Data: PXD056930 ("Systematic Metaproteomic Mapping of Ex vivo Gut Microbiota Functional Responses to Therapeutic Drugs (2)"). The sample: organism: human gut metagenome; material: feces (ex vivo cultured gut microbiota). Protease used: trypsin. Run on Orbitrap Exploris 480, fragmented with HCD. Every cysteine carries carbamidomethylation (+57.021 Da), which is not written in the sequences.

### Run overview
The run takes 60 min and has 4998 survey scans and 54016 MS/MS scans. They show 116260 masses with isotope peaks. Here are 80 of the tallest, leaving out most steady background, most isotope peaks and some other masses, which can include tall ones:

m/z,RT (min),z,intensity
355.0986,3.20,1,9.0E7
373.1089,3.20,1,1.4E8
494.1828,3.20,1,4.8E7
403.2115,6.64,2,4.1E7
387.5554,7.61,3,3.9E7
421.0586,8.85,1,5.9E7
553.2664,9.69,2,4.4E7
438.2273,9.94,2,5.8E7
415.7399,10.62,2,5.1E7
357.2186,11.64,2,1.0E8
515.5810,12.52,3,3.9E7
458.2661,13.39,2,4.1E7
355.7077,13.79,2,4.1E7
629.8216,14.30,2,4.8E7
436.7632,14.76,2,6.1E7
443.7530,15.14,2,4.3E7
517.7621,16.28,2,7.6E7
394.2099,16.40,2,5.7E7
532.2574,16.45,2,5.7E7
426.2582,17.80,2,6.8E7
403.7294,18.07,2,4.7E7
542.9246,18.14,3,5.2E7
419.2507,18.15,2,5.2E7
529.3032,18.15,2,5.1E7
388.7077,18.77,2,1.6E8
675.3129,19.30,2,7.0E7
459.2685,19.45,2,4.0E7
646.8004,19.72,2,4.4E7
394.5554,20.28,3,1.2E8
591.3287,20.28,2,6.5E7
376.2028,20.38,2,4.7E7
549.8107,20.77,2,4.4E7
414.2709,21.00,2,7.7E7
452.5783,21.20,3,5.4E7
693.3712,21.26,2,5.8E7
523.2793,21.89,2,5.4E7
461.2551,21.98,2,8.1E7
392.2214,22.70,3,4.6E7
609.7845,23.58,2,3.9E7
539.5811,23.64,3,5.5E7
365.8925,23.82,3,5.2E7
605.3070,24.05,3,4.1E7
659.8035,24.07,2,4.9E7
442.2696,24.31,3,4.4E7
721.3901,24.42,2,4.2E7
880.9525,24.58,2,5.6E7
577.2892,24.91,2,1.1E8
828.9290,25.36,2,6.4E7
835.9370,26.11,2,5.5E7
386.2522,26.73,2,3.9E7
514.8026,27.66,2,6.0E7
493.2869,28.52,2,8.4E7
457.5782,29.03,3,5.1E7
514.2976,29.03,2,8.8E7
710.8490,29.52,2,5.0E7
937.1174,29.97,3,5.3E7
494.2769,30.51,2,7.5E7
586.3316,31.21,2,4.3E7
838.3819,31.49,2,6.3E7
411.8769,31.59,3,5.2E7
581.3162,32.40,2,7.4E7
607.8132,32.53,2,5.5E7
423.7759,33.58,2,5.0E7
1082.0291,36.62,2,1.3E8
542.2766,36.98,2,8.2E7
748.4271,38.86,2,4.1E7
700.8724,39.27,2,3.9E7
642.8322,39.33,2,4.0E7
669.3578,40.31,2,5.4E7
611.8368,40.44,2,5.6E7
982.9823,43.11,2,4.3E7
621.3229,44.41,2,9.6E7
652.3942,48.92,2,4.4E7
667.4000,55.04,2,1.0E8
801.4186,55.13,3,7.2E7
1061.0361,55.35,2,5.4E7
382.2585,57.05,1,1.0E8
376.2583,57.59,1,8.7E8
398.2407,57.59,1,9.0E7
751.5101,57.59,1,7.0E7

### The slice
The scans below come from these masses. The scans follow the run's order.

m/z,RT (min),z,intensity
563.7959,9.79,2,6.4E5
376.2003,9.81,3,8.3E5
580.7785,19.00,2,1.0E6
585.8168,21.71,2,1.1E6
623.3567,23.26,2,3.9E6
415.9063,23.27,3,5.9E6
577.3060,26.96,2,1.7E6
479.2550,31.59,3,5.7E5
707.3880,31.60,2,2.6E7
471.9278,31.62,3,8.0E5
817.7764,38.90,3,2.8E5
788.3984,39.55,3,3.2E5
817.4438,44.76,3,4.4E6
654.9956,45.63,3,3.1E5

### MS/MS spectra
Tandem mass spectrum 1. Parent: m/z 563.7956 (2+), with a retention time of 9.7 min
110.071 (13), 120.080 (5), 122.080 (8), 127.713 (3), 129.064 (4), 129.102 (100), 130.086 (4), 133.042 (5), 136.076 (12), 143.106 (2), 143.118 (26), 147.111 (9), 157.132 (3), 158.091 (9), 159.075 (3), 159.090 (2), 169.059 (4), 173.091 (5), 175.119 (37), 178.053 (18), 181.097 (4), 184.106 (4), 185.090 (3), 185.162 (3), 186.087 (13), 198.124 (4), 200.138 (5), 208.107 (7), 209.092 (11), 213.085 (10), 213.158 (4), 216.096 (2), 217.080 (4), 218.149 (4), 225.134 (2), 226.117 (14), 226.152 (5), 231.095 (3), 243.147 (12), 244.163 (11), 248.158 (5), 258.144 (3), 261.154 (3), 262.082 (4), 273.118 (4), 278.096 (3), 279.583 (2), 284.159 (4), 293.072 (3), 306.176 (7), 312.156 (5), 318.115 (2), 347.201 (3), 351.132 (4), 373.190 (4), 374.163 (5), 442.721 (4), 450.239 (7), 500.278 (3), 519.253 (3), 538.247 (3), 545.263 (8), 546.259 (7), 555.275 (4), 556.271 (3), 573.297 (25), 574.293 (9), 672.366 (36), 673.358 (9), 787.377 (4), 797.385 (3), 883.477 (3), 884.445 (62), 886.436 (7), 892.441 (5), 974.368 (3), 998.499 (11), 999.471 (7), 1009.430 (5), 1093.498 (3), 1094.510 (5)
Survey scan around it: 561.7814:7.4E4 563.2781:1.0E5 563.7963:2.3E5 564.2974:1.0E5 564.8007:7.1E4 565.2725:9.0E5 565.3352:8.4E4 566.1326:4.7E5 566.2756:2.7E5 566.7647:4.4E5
Peptide: KNPDVPETAR
Estimated confidence: near certain
Close rivals: none close
What each peak is:
y1-NH3+: 158.091
y1+: 175.119
b2-H2O+: 225.134
b2-NH3+: 226.117
b2+: 243.147
int. PDV: 312.156
y3+: 347.201
y8++: 442.721
int. PDVPE: 538.247
parent-NH3++: 555.275
y5-NH3+: 556.271
y5+: 573.297
y6+: 672.366
y8+: 884.445
y9+: 998.499

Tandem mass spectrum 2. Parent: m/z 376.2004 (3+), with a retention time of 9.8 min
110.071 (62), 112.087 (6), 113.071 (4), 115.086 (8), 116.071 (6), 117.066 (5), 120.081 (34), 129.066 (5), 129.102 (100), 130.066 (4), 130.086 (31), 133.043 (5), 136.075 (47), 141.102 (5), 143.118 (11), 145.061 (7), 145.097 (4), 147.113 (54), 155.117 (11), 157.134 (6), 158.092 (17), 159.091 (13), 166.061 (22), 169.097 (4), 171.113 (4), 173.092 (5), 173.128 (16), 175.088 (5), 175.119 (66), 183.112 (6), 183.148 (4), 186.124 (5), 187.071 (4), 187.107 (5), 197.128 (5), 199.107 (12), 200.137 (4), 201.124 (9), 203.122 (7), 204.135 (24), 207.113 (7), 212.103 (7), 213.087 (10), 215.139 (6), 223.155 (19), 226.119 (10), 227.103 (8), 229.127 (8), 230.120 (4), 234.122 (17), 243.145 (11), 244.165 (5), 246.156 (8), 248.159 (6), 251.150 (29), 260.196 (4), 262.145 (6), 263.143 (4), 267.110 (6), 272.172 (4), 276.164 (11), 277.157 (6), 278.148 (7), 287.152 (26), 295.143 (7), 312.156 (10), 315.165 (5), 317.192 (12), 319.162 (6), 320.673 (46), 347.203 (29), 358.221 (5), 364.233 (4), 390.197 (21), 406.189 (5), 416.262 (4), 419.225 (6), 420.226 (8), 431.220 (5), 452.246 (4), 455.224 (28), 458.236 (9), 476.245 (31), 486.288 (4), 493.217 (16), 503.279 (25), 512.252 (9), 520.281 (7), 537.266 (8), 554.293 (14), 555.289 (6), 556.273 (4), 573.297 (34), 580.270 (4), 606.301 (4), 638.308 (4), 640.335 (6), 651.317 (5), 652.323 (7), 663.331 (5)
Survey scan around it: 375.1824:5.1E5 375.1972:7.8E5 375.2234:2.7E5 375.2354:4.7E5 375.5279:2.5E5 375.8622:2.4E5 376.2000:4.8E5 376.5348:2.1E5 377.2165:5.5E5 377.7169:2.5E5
The same neutral mass as scan 1, in a different charge state and at about the same time. Recurring here: that scan's b2+, y1+, y3+ and y5+.
Peptide: KNPDVPETAR
Estimated confidence: near certain
Close rivals: none close
What each peak is:
R-NH3 immonium: 112.087
b2-H2O++: 113.071
y1-NH3+: 158.092
y1+: 175.119
b2-NH3+: 226.119
y2-NH3+: 229.127
b2+: 243.145
y2+: 246.156
y5-H2O++: 278.148
y5++: 287.152
int. PDV: 312.156
y3+: 347.203
b4+: 455.224
y4-H2O+: 458.236
y4+: 476.245
b5-NH3+: 537.266
b5+: 554.293
y5-H2O+: 555.289
y5-NH3+: 556.273
y5+: 573.297

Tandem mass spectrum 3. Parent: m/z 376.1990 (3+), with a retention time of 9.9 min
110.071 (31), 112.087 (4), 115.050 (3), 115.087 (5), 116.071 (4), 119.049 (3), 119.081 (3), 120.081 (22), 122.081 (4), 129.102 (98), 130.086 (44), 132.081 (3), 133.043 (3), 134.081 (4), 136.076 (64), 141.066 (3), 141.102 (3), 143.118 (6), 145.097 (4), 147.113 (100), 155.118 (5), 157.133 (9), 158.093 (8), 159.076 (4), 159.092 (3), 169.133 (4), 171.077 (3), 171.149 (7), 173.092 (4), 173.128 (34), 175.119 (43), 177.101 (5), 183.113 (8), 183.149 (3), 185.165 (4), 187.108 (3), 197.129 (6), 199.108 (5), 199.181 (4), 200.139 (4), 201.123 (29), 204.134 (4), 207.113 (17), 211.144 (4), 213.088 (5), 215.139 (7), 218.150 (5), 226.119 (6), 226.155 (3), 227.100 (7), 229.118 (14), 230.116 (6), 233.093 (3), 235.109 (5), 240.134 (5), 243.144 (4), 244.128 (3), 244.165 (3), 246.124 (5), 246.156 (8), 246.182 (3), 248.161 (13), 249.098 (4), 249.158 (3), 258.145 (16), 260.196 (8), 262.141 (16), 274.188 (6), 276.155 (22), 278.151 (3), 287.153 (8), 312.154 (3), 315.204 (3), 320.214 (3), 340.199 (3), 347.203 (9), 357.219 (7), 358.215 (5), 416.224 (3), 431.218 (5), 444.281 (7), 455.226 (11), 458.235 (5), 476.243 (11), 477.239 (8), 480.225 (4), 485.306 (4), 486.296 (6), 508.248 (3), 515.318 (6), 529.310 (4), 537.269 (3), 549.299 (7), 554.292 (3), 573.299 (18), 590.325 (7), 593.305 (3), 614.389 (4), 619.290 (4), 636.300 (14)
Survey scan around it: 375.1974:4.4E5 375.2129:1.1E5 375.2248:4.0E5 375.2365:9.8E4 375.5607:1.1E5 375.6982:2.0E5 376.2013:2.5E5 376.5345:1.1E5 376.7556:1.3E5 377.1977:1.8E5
The same neutral mass as scan 1, in a different charge state and at about the same time. Shared peaks include scan 1's b2+, y1+, y3+ and y5+.
Peptide: KNPDVPETAR
Estimated confidence: very likely
Close rivals: none close
What each peak is:
R-NH3 immonium: 112.087
y1-NH3+: 158.093
y1+: 175.119
b2-NH3+: 226.119
y4-NH3++: 230.116
b2+: 243.144
y2+: 246.156
y5-H2O++: 278.151
y5++: 287.153
b3+: 340.199
y3+: 347.203
b4+: 455.226
y4-H2O+: 458.235
y4+: 476.243
b5-NH3+: 537.269
b5+: 554.292
y5+: 573.299

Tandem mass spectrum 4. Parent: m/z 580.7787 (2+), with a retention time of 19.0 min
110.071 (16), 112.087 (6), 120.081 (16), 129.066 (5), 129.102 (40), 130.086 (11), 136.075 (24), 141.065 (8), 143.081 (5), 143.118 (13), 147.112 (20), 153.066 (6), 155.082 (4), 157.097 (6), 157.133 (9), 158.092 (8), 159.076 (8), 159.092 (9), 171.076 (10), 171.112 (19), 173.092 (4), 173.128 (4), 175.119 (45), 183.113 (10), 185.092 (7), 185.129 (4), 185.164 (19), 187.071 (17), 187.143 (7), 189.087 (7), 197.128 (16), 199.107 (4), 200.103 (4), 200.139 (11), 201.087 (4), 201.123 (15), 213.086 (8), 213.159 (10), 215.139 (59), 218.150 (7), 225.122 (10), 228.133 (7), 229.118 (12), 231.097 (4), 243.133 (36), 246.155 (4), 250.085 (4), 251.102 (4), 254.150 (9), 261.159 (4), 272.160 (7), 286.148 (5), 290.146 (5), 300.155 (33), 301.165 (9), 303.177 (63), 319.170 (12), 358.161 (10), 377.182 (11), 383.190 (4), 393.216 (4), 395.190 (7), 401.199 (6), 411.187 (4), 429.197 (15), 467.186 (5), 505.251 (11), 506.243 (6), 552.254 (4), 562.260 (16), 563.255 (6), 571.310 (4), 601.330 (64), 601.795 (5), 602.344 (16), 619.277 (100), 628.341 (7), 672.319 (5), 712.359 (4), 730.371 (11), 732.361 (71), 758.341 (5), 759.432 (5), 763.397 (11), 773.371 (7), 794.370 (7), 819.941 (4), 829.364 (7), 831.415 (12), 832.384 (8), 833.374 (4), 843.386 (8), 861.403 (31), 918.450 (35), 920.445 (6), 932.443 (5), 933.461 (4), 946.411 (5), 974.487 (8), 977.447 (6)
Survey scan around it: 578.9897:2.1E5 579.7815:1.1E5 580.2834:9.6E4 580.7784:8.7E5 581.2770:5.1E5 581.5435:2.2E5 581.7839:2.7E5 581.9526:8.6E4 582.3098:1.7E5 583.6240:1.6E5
Peptide: ADLELGGSDQR
Estimated confidence: near certain
Close rivals: none close
What each peak is:
R-NH3 immonium: 112.087
y1-NH3+: 158.092
a2+: 159.076
y1+: 175.119
b2+: 187.071
int. LGG: 228.133
a3+: 272.160
y2-NH3+: 286.148
b3+: 300.155
y2+: 303.177
int. DLE: 358.161
a4+: 401.199
b4-H2O+: 411.187
b4+: 429.197
y5+: 562.260
y6+: 619.277
y7+: 732.361
y8-H2O+: 843.386
y8+: 861.403
y9+: 974.487

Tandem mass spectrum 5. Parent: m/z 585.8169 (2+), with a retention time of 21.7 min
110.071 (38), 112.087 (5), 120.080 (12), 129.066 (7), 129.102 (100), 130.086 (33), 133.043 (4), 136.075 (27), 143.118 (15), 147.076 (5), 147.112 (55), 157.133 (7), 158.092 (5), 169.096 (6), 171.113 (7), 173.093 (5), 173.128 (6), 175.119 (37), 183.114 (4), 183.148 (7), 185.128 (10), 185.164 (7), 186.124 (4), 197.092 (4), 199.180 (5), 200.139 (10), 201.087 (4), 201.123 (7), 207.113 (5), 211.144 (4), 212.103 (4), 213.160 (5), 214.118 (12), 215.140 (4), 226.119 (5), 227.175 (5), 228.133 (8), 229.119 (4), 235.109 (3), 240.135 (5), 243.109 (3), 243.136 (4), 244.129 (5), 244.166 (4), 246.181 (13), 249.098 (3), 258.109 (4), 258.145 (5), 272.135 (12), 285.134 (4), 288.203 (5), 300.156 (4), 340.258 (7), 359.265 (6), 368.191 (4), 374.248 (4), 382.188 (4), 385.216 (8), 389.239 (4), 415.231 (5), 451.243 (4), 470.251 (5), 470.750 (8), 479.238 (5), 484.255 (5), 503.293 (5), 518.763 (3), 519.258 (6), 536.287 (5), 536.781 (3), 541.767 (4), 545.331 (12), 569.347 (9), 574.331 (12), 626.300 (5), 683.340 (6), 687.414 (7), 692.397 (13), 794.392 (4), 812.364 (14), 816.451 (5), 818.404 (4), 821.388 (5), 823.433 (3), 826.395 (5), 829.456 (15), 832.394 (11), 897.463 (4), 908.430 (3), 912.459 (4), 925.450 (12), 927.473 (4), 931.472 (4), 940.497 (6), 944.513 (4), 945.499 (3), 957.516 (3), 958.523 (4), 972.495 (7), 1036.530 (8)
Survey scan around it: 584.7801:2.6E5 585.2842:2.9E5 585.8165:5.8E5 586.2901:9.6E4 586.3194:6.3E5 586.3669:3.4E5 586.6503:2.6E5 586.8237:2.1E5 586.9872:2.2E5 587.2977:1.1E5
Peptide: VNQHFGELVK
Estimated confidence: near certain
Close rivals: none close
What each peak is:
H immonium: 110.071
F immonium: 120.080
y1-H2O+: 129.102
y1-NH3+: 130.086
y1+: 147.112
a2+: 186.124
b2-NH3+: 197.092
b2+: 214.118
y2+: 246.181
int. GEL: 300.156
y3+: 359.265
y7++: 415.231
a4+: 451.243
y8-H2O++: 470.251
y8-NH3++: 470.750
b4+: 479.238
y9++: 536.287
y5+: 545.331
b5+: 626.300
y6+: 692.397
b7+: 812.364
y7+: 829.456
a8+: 897.463
b8-NH3+: 908.430
b8+: 925.450
y8-NH3+: 940.497
y8+: 957.516
y8+ isotope: 958.523

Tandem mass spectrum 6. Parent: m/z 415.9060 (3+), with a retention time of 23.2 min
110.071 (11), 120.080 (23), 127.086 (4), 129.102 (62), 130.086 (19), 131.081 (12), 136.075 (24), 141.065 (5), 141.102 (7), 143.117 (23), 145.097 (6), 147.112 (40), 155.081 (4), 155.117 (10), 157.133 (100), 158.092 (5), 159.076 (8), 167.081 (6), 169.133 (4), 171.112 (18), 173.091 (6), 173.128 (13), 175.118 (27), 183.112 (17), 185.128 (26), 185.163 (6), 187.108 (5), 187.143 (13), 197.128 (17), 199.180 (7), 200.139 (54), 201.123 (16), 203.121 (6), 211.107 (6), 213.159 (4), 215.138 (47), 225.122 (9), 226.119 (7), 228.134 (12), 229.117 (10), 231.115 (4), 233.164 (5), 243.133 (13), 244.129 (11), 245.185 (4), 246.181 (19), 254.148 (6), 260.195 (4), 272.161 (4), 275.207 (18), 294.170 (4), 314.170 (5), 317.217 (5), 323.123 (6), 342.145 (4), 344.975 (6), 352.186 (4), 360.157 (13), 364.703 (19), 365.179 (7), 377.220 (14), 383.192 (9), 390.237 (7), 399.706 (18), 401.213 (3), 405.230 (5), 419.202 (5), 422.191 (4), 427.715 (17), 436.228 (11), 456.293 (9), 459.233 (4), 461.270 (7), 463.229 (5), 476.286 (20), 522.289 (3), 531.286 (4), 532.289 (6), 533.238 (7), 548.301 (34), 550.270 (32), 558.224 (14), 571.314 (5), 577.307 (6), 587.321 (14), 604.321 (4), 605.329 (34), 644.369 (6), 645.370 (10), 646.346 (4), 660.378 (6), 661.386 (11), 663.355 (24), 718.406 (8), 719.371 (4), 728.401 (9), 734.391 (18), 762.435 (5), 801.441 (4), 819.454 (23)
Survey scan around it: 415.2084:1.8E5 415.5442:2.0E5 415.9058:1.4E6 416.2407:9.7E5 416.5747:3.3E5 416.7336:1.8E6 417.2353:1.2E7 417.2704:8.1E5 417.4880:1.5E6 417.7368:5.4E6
Peptide: AIELGTISADKK
Estimated confidence: near certain
Close rivals: none close
What each peak is:
y1-H2O+: 129.102
y1-NH3+: 130.086
y1+: 147.112
a2+: 157.133
b2+: 185.128
y3-NH3++: 187.108
int. LGT-H2O: 254.148
int. LGT: 272.161
y2+: 275.207
b3+: 314.170
y3+: 390.237
y4+: 461.270
y10-H2O++: 522.289
y5+: 548.301
y6+: 661.386
y7+: 762.435
y8-H2O+: 801.441
y8+: 819.454

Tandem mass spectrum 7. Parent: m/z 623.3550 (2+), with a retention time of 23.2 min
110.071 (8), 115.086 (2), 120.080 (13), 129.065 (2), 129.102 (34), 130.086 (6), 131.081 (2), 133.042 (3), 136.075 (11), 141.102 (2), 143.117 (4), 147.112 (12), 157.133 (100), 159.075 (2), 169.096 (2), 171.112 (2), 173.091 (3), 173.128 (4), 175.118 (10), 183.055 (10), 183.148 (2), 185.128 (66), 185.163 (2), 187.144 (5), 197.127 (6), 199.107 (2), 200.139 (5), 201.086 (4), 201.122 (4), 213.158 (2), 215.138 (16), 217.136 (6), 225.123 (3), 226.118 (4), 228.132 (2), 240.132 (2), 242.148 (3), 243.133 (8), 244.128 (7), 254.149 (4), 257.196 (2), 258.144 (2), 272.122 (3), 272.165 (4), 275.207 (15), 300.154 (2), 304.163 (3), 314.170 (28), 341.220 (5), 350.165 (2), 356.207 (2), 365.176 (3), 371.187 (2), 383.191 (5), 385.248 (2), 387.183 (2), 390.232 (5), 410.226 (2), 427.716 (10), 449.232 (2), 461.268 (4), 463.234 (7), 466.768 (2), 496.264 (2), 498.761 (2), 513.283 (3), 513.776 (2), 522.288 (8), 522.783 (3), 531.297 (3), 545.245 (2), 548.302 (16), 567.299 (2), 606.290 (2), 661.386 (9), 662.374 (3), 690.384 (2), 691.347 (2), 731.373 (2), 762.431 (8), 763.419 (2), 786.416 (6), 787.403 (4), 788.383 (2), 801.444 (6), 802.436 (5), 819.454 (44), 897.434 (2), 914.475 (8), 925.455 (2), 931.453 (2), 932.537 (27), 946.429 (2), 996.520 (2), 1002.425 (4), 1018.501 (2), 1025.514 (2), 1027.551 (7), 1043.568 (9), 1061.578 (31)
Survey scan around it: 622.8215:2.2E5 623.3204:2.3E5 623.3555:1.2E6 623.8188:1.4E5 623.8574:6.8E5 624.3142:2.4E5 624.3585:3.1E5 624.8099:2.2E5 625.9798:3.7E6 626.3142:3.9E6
The same neutral mass as scan 6, at another charge and at about the same time. Recurring here: that scan's y1+, y2+, y3+, y4+, y5+, y6+, y7+ and y8+.
Peptide: AIELGTISADKK
Estimated confidence: near certain
Close rivals: none close
What each peak is:
y1-H2O+: 129.102
y1-NH3+: 130.086
int. GT-CO: 131.081
int. LG-CO: 143.117
y1+: 147.112
a2+: 157.133
int. GT: 159.075
int. LG: 171.112
int. IS-CO: 173.128
b2+: 185.128
int. TI-CO: 187.144
int. TI-H2O: 197.127
int. IS: 201.122
int. TI: 215.138
int. IE-H2O: 225.123
int. IE: 243.133
int. DK: 244.128
y2-H2O+: 257.196
y2+: 275.207
int. ELG: 300.154
b3+: 314.170
int. ISAD: 387.183
y3+: 390.232
y8++: 410.226
y4+: 461.268
y9++: 466.768
y10-H2O++: 522.288
y10-NH3++: 522.783
y10++: 531.297
y5+: 548.302
y6+: 661.386
y7+: 762.431
y8-H2O+: 801.444
y8+: 819.454
y9+: 932.537
y10-H2O+: 1043.568
y10+: 1061.578

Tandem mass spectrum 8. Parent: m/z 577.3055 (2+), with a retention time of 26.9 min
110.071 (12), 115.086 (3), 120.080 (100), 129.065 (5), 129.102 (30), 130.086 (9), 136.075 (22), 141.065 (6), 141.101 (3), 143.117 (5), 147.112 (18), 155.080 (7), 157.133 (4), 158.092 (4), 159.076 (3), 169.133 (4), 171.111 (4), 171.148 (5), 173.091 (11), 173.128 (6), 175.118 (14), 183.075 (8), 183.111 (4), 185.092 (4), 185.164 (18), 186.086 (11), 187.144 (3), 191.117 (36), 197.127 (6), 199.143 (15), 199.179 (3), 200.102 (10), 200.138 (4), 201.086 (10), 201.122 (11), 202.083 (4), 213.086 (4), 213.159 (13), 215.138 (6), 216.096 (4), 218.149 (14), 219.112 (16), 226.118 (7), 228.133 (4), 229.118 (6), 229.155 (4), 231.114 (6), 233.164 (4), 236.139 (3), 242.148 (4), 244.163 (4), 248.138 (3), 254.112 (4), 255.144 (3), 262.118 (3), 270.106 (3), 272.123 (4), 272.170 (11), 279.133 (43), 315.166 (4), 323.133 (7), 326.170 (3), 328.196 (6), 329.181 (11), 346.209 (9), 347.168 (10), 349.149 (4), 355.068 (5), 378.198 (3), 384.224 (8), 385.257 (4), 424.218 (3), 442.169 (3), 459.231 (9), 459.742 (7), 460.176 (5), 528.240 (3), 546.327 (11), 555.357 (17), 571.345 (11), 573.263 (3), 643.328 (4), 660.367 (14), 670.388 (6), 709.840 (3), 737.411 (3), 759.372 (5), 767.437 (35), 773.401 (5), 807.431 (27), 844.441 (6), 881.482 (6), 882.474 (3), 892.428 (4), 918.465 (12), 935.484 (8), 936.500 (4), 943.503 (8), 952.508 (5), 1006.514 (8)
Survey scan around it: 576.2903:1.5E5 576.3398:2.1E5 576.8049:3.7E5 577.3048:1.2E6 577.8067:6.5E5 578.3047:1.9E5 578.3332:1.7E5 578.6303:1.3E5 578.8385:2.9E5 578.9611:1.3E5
Peptide: EAANPDGLIPR selected as M+1
Estimated confidence: near certain
Close rivals: none close
What each peak is:
y1-NH3+: 158.092
a2+: 173.091
y1+: 175.118
b2-H2O+: 183.075
b2+: 201.086
b3-H2O+: 254.112
y2-NH3+: 255.144
b3+: 272.123
y2+: 272.170
y7++: 384.224
y3+: 385.257
y5+: 555.357
y6+: 670.388
y7+: 767.437
y8+: 881.482
y9-NH3+: 935.484
y9+: 952.508
y10-NH3+: 1006.514

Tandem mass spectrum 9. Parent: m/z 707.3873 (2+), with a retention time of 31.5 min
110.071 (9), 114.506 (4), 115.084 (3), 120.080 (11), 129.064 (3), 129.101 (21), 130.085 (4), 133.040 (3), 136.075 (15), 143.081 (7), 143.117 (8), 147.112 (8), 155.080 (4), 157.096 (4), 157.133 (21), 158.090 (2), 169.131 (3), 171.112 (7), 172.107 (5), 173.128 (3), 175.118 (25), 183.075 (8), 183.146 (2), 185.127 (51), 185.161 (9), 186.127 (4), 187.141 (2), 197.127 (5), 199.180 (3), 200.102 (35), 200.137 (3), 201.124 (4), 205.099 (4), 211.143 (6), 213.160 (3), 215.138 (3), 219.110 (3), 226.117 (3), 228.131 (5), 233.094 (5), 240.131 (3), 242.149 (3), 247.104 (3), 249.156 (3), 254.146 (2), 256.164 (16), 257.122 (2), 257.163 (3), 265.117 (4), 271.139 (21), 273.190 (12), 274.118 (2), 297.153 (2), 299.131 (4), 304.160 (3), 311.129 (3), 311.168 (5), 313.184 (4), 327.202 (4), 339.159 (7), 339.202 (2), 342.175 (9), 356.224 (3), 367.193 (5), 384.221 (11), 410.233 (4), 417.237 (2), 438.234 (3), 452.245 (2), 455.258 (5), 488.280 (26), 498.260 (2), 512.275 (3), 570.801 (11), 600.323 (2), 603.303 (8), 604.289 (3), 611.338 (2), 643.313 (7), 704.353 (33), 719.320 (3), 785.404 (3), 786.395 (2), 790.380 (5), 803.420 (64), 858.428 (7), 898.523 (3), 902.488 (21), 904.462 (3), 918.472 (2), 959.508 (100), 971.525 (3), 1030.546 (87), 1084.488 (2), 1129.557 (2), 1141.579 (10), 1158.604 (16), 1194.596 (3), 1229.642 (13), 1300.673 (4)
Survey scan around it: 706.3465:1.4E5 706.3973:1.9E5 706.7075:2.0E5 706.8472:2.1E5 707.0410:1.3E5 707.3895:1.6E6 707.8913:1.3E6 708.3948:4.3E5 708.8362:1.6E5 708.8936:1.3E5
Peptide: LAAQAGVVTDALER
Estimated confidence: near certain
Close rivals: none close
What each peak is:
int. AA-CO: 115.084
int. AG: 129.064
int. GV-CO: 129.101
int. AA: 143.081
int. GV: 157.096
a2+: 157.133
y1-NH3+: 158.090
int. AQ-CO: 172.107
int. VT-CO: 173.128
y1+: 175.118
b2+: 185.127
int. AQ: 200.102
int. VT: 201.124
int. AGV: 228.131
b3+: 256.164
int. QAG: 257.122
int. AAQ: 271.139
y2+: 304.160
int. AGVV: 327.202
int. AAQA: 342.175
a4+: 356.224
b4-NH3+: 367.193
b4+: 384.221
b5-NH3+: 438.234
b5+: 455.258
y4+: 488.280
b6+: 512.275
y11-H2O++: 570.801
y5+: 603.303
y6+: 704.353
y7-H2O+: 785.404
y7-NH3+: 786.395
y7+: 803.420
y8+: 902.488
y9+: 959.508
y10+: 1030.546
y11-NH3+: 1141.579
y11+: 1158.604
y12+: 1229.642
y13+: 1300.673

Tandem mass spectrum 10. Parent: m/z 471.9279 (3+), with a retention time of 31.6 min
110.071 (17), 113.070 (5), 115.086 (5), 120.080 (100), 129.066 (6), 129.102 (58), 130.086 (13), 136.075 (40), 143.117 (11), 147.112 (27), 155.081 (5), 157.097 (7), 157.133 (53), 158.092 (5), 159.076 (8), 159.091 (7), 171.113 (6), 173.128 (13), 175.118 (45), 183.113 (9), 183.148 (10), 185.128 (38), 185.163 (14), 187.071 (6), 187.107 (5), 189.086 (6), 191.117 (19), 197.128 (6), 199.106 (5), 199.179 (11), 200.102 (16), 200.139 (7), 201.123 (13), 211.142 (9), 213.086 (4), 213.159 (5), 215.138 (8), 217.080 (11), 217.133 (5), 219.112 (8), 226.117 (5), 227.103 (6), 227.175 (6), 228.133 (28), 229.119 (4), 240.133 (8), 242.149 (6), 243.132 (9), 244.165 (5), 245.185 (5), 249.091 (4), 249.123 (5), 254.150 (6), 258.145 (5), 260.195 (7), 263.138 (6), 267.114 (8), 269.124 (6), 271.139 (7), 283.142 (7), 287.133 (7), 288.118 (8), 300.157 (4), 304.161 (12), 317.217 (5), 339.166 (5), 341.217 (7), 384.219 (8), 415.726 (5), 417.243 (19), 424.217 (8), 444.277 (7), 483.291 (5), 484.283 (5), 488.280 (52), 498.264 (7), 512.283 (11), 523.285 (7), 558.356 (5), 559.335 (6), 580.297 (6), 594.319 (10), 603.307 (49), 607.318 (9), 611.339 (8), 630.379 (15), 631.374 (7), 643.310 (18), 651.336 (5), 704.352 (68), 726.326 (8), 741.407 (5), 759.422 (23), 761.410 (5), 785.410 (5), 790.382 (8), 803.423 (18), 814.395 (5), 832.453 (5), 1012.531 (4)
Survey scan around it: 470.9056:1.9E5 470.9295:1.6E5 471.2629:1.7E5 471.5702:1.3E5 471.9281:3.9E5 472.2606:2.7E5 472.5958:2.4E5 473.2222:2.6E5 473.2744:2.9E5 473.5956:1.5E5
The same neutral mass as scan 9, at another charge and at about the same time. Shared peaks include that scan's b4+, b6+, y1+, y2+, y4+, y5+, y6+ and y7+.
Peptide: LAAQAGVVTDALER
Estimated confidence: near certain
Close rivals: none close
What each peak is:
a2+: 157.133
y1-NH3+: 158.092
y1+: 175.118
b2+: 185.128
int. AGV: 228.133
int. AAQ: 271.139
y2-NH3+: 287.133
int. TDA: 288.118
y2+: 304.161
b4+: 384.219
y3+: 417.243
a6+: 484.283
y4+: 488.280
b6+: 512.283
b7-NH3+: 594.319
y5+: 603.307
y6+: 704.352
y7-H2O+: 785.410
y7+: 803.423
y10-H2O+: 1012.531

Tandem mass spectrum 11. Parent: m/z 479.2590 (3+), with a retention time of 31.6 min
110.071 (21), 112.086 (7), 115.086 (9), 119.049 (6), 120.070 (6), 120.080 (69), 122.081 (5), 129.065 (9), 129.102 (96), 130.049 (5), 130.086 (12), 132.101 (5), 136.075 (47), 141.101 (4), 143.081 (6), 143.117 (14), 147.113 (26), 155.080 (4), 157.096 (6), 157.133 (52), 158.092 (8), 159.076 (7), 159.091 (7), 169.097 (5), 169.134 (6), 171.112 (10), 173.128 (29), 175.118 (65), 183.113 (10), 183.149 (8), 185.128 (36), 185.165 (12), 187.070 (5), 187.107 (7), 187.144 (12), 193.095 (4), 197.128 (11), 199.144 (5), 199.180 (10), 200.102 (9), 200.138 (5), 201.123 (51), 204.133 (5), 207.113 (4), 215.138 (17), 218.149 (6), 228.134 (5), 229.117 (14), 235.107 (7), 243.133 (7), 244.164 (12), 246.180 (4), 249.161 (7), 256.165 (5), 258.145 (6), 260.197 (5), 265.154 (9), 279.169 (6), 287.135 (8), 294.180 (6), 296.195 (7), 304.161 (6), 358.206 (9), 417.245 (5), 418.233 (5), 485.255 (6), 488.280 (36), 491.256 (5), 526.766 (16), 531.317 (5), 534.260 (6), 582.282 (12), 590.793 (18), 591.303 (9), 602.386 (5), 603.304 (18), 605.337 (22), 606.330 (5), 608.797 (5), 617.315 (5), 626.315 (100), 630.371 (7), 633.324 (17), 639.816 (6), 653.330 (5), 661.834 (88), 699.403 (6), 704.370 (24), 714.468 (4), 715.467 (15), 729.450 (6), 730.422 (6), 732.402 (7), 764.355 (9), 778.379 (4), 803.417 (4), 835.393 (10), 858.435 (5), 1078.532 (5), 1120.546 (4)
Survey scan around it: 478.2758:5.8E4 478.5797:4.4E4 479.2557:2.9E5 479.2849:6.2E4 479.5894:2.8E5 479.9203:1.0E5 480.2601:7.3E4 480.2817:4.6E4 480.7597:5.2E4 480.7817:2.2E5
Peptide: no reliable match

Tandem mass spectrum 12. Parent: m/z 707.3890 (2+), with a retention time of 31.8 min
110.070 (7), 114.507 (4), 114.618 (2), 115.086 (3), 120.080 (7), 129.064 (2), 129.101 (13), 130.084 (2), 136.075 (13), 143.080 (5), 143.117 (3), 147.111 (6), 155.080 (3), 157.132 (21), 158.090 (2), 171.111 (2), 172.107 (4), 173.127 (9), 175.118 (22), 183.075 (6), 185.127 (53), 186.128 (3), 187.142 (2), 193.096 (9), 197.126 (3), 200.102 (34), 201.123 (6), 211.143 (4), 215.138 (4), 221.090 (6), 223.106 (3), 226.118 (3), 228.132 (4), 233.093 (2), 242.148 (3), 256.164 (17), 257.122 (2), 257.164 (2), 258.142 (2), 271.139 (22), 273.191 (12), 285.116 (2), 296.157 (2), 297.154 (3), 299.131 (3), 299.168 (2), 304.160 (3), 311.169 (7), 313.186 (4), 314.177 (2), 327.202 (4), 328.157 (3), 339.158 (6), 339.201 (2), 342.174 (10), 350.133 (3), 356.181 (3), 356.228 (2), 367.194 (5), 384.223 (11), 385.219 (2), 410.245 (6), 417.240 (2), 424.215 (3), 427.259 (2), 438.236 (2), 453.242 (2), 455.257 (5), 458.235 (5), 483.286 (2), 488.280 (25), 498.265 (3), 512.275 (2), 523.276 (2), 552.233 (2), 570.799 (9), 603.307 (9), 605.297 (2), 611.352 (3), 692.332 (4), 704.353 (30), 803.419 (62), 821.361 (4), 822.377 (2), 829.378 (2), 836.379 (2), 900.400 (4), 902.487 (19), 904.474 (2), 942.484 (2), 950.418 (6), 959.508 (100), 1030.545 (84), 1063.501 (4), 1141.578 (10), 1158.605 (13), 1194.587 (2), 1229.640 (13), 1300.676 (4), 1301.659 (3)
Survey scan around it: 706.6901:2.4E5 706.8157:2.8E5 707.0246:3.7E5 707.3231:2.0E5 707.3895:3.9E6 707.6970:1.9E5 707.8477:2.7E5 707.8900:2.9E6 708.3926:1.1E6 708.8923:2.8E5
Same neutral mass as scan 10, at another charge and at about the same time. The peaks in common include that scan's b6+, y1+, y2+, y3+, y4+, y5+, y6+ and y7+.
Peptide: LAAQAGVVTDALER
Estimated confidence: near certain
Close rivals: none close
What each peak is:
int. AA-CO: 115.086
int. AG: 129.064
int. AA: 143.080
a2+: 157.132
y1-NH3+: 158.090
int. AQ-CO: 172.107
int. VT-CO: 173.127
y1+: 175.118
b2+: 185.127
b2+ isotope: 186.128
int. AQ: 200.102
int. VT: 201.123
int. AGV: 228.132
b3+: 256.164
int. QAG: 257.122
int. AAQ: 271.139
y2+: 304.160
int. AGVV: 327.202
int. AQAG: 328.157
int. AAQA: 342.174
a4+: 356.228
b4-NH3+: 367.194
b4+: 384.223
y3+: 417.240
b5-NH3+: 438.236
b5+: 455.257
y4+: 488.280
b6+: 512.275
y11-H2O++: 570.799
y5+: 603.307
b7+: 611.352
y6+: 704.353
y7+: 803.419
y8+: 902.487
y9-NH3+: 942.484
y9+: 959.508
y10+: 1030.545
y11-NH3+: 1141.578
y11+: 1158.605
y12+: 1229.640
y13+: 1300.676

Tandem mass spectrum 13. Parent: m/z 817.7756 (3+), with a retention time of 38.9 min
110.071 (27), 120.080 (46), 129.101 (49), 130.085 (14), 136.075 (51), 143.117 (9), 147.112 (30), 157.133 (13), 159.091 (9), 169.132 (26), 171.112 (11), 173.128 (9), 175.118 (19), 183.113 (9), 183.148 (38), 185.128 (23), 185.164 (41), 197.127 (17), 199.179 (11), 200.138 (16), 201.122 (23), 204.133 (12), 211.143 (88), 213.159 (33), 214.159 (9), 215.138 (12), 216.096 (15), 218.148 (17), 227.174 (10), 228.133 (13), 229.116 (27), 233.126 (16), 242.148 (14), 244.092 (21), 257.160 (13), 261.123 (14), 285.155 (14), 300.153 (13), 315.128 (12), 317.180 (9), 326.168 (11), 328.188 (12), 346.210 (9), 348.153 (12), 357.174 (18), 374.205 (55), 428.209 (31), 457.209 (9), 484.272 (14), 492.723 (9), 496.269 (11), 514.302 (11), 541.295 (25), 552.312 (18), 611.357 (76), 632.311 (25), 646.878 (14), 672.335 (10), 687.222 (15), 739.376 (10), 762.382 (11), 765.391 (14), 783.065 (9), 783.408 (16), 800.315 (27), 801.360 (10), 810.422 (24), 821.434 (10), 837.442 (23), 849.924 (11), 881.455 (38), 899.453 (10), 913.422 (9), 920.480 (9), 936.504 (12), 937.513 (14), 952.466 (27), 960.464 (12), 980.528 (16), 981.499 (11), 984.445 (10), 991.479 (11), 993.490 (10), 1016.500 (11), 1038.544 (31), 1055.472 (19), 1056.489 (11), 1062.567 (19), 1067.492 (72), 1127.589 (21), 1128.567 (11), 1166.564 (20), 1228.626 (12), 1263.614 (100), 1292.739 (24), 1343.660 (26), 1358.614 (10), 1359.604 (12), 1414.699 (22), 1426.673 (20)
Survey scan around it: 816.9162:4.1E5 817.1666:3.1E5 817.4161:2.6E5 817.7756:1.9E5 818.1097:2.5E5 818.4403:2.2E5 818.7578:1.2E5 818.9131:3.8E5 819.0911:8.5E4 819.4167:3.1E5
Peptide: IADQLIVGGGIAN[Deamidated]TFVAAQGHNVGK
Estimated confidence: near certain
Close rivals: none close
What each peak is:
H immonium: 110.071
F immonium: 120.080
y1-H2O+: 129.101
y1-NH3+: 130.085
y1+: 147.112
a2+: 157.133
b2+: 185.128
y2+: 204.133
int. GGI: 228.133
int. GIA: 242.148
int. GGGI: 285.155
b3+: 300.153
int. ADQ: 315.128
int. DQL: 357.174
b4+: 428.209
b5+: 541.295
y13++: 672.335
y7+: 739.376
y8+: 810.422
y18++: 849.924
y9+: 881.455
y19++: 899.453
y10+: 980.528
y11+: 1127.589
y12+: 1228.626
y13+: 1343.660
y14+: 1414.699

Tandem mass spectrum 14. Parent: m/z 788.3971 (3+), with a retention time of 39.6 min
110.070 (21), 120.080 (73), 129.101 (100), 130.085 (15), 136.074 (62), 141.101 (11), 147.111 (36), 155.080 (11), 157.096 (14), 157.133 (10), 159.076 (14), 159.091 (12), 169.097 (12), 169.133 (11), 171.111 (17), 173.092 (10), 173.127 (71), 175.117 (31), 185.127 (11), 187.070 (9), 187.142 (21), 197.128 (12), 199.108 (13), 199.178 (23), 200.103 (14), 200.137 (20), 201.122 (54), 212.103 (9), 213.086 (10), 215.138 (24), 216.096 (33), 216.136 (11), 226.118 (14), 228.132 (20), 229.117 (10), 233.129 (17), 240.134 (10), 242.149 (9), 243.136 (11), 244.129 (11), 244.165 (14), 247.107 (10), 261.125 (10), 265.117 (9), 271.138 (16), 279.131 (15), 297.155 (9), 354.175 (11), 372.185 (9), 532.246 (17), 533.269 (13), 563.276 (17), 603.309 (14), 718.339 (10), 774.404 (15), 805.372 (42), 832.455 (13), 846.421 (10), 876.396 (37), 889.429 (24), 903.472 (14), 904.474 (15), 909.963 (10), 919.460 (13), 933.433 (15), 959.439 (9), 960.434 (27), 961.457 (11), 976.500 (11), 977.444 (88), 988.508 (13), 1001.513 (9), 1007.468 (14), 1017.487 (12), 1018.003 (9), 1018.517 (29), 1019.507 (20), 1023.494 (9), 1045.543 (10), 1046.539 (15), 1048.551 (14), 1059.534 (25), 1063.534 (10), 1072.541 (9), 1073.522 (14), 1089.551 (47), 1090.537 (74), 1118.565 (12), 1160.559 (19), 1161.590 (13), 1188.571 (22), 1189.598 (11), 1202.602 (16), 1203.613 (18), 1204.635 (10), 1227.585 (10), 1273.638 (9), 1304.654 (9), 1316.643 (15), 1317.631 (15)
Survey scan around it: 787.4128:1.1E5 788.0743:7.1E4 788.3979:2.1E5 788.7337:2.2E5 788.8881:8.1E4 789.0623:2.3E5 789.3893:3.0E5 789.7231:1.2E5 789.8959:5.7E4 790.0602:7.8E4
Peptide: TVLDKDCTLNIITASDEEGLR
Estimated confidence: near certain
Close rivals: none close
What each peak is:
a2+: 173.127
y1+: 175.117
b2+: 201.122
y5+: 603.309
y6+: 718.339
y7+: 805.372
y15++: 846.421
y8+: 876.396
b8+: 933.433
y9-H2O+: 959.439
y9-NH3+: 960.434
y9+: 977.444
a9+: 1018.517
b9+: 1046.539
y10-H2O+: 1072.541
y10-NH3+: 1073.522
y10+: 1090.537
b10+: 1160.559
y11+: 1203.613
b11+: 1273.638

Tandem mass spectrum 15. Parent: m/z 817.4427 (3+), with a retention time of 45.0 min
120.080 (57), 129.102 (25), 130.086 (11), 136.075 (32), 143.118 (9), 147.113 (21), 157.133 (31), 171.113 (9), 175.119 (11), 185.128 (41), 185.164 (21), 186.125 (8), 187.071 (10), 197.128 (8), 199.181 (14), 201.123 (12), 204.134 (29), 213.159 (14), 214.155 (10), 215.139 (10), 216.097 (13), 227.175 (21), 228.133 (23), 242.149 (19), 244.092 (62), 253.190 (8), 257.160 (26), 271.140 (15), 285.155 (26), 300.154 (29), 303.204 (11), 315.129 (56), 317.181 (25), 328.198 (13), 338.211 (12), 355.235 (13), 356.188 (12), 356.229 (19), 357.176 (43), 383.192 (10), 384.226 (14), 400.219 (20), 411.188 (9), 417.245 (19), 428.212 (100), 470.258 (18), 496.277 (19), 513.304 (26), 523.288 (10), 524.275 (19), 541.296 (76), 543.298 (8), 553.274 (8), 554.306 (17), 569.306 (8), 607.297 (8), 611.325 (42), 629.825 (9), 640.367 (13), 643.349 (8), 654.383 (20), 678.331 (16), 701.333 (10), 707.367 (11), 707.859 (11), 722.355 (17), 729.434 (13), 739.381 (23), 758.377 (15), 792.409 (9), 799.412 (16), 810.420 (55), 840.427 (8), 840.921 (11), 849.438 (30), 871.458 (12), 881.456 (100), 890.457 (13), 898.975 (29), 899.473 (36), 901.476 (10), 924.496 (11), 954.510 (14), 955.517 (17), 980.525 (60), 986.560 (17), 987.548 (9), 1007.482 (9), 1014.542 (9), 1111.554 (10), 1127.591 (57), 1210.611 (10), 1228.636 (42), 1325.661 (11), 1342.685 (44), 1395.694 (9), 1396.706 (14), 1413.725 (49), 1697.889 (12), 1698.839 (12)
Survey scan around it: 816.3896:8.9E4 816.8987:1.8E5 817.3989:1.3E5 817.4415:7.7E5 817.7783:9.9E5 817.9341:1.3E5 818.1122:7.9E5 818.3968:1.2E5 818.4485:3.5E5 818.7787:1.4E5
Against scan 13, the neutral mass is about 1.00 Da lighter. Recurring here: scan 13's y1+, y2+, y7+, y8+, y9+, y10+, y11+ and y12+. Shifted by that mass, divided by the ion's charge: that scan's y13+ to 1342.685, y14+ to 1413.725, y18++ to 849.438.
Peptide: IADQLIVGGGIANTFVAAQGHNVGK
Estimated confidence: near certain
Close rivals: none close
What each peak is:
F immonium: 120.080
y1-H2O+: 129.102
y1-NH3+: 130.086
int. GI-CO: 143.118
y1+: 147.113
a2+: 157.133
int. GI: 171.113
b2+: 185.128
int. IV-CO: 185.164
y2-H2O+: 186.125
int. AD: 187.071
int. LI-CO: 199.181
y2+: 204.134
int. IV: 213.159
int. QL-CO: 214.155
int. NT: 216.097
int. LI: 227.175
int. GGI: 228.133
int. QL: 242.149
int. DQ: 244.092
int. AAQ: 271.140
int. GGGI: 285.155
b3+: 300.154
y3+: 303.204
int. ADQ: 315.129
int. QLI: 355.235
int. DQL: 357.176
y4-NH3+: 400.219
b4-NH3+: 411.188
y4+: 417.245
b4+: 428.212
int. DQLI: 470.258
a5+: 513.304
b5-H2O+: 523.288
b5-NH3+: 524.275
b5+: 541.296
y5+: 554.306
y6+: 611.325
b6+: 654.383
y14++: 707.367
y7-NH3+: 722.355
y7+: 739.381
y16++: 792.409
y8+: 810.420
y18-H2O++: 840.427
y18-NH3++: 840.921
y18++: 849.438
y9+: 881.456
y19-NH3++: 890.457
y19++: 898.975
y19++ isotope: 899.473
y20++: 955.517
y10+: 980.525
y11+: 1127.591
y12+: 1228.636
y13-NH3+: 1325.661
y13+: 1342.685
y14-H2O+: 1395.694
y14-NH3+: 1396.706
y14+: 1413.725
y18+: 1697.889

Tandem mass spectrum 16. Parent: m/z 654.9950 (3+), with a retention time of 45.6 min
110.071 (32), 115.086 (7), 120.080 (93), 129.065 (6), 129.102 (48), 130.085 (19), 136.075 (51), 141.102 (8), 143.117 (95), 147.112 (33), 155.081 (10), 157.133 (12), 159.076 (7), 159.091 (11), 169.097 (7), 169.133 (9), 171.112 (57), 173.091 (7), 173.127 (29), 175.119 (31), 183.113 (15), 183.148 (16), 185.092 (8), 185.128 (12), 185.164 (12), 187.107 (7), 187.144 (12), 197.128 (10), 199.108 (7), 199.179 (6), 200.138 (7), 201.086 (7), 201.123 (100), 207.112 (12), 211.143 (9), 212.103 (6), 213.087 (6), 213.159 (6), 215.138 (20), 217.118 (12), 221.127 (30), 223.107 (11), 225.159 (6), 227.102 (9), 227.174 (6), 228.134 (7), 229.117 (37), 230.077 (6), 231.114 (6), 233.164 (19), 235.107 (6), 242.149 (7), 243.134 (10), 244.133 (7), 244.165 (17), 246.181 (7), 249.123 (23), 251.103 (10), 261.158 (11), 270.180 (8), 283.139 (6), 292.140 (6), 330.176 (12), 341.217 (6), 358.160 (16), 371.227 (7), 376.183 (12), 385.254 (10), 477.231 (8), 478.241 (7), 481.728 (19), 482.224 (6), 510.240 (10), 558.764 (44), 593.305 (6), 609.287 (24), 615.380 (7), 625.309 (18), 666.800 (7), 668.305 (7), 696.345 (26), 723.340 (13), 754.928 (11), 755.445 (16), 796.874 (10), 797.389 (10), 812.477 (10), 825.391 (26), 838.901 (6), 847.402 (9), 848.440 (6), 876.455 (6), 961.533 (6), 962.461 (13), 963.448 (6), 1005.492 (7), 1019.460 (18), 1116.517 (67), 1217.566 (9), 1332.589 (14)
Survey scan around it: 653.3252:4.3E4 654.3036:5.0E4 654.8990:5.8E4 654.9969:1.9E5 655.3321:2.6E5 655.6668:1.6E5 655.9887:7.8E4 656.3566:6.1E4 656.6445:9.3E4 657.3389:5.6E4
Peptide: GIVTFLDTPGHEAFTAMR
Estimated confidence: very likely
Close rivals: GVITFLDTPGHEAFTAMR [long shot]
Different peptides fit this precursor.
What each peak is (best match):
H immonium: 110.071
F immonium: 120.080
a2+: 143.117
int. PG: 155.081
b2+: 171.112
int. TA: 173.091
int. VT-CO: 173.127
y1+: 175.119
int. VT-H2O: 183.113
int. IV-CO: 185.164
int. TP: 199.108
int. EA: 201.086
int. VT: 201.123
int. IV: 213.159
int. TF-CO: 221.127
int. LD: 229.117
int. FL-CO: 233.164
int. TF: 249.123
int. FL: 261.158
b3+: 270.180
int. PGH: 292.140
b4+: 371.227
int. FLD: 376.183
int. TFLD: 477.231
y4+: 478.241
y8++: 481.728
y9++: 510.240
y10++: 558.764
y11++: 609.287
y5+: 625.309
y12++: 666.800
y6+: 696.345
y13++: 723.340
y14++: 796.874
y7+: 825.391
y15++: 847.402
y9+: 1019.460
y10+: 1116.517
y11+: 1217.566
y12+: 1332.589

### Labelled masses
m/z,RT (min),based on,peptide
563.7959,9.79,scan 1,KNPDVPETAR
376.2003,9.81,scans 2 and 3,KNPDVPETAR
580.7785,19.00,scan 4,ADLELGGSDQR
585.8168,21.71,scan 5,VNQHFGELVK
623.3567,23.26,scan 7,AIELGTISADKK
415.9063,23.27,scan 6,AIELGTISADKK
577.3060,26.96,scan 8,EAANPDGLIPR selected as M+1
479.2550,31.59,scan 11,no label
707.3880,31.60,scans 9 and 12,LAAQAGVVTDALER
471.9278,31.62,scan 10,LAAQAGVVTDALER
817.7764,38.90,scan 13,IADQLIVGGGIAN[Deamidated]TFVAAQGHNVGK
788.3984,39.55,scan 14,TVLDKDCTLNIITASDEEGLR
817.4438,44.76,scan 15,IADQLIVGGGIANTFVAAQGHNVGK
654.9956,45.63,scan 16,GIVTFLDTPGHEAFTAMR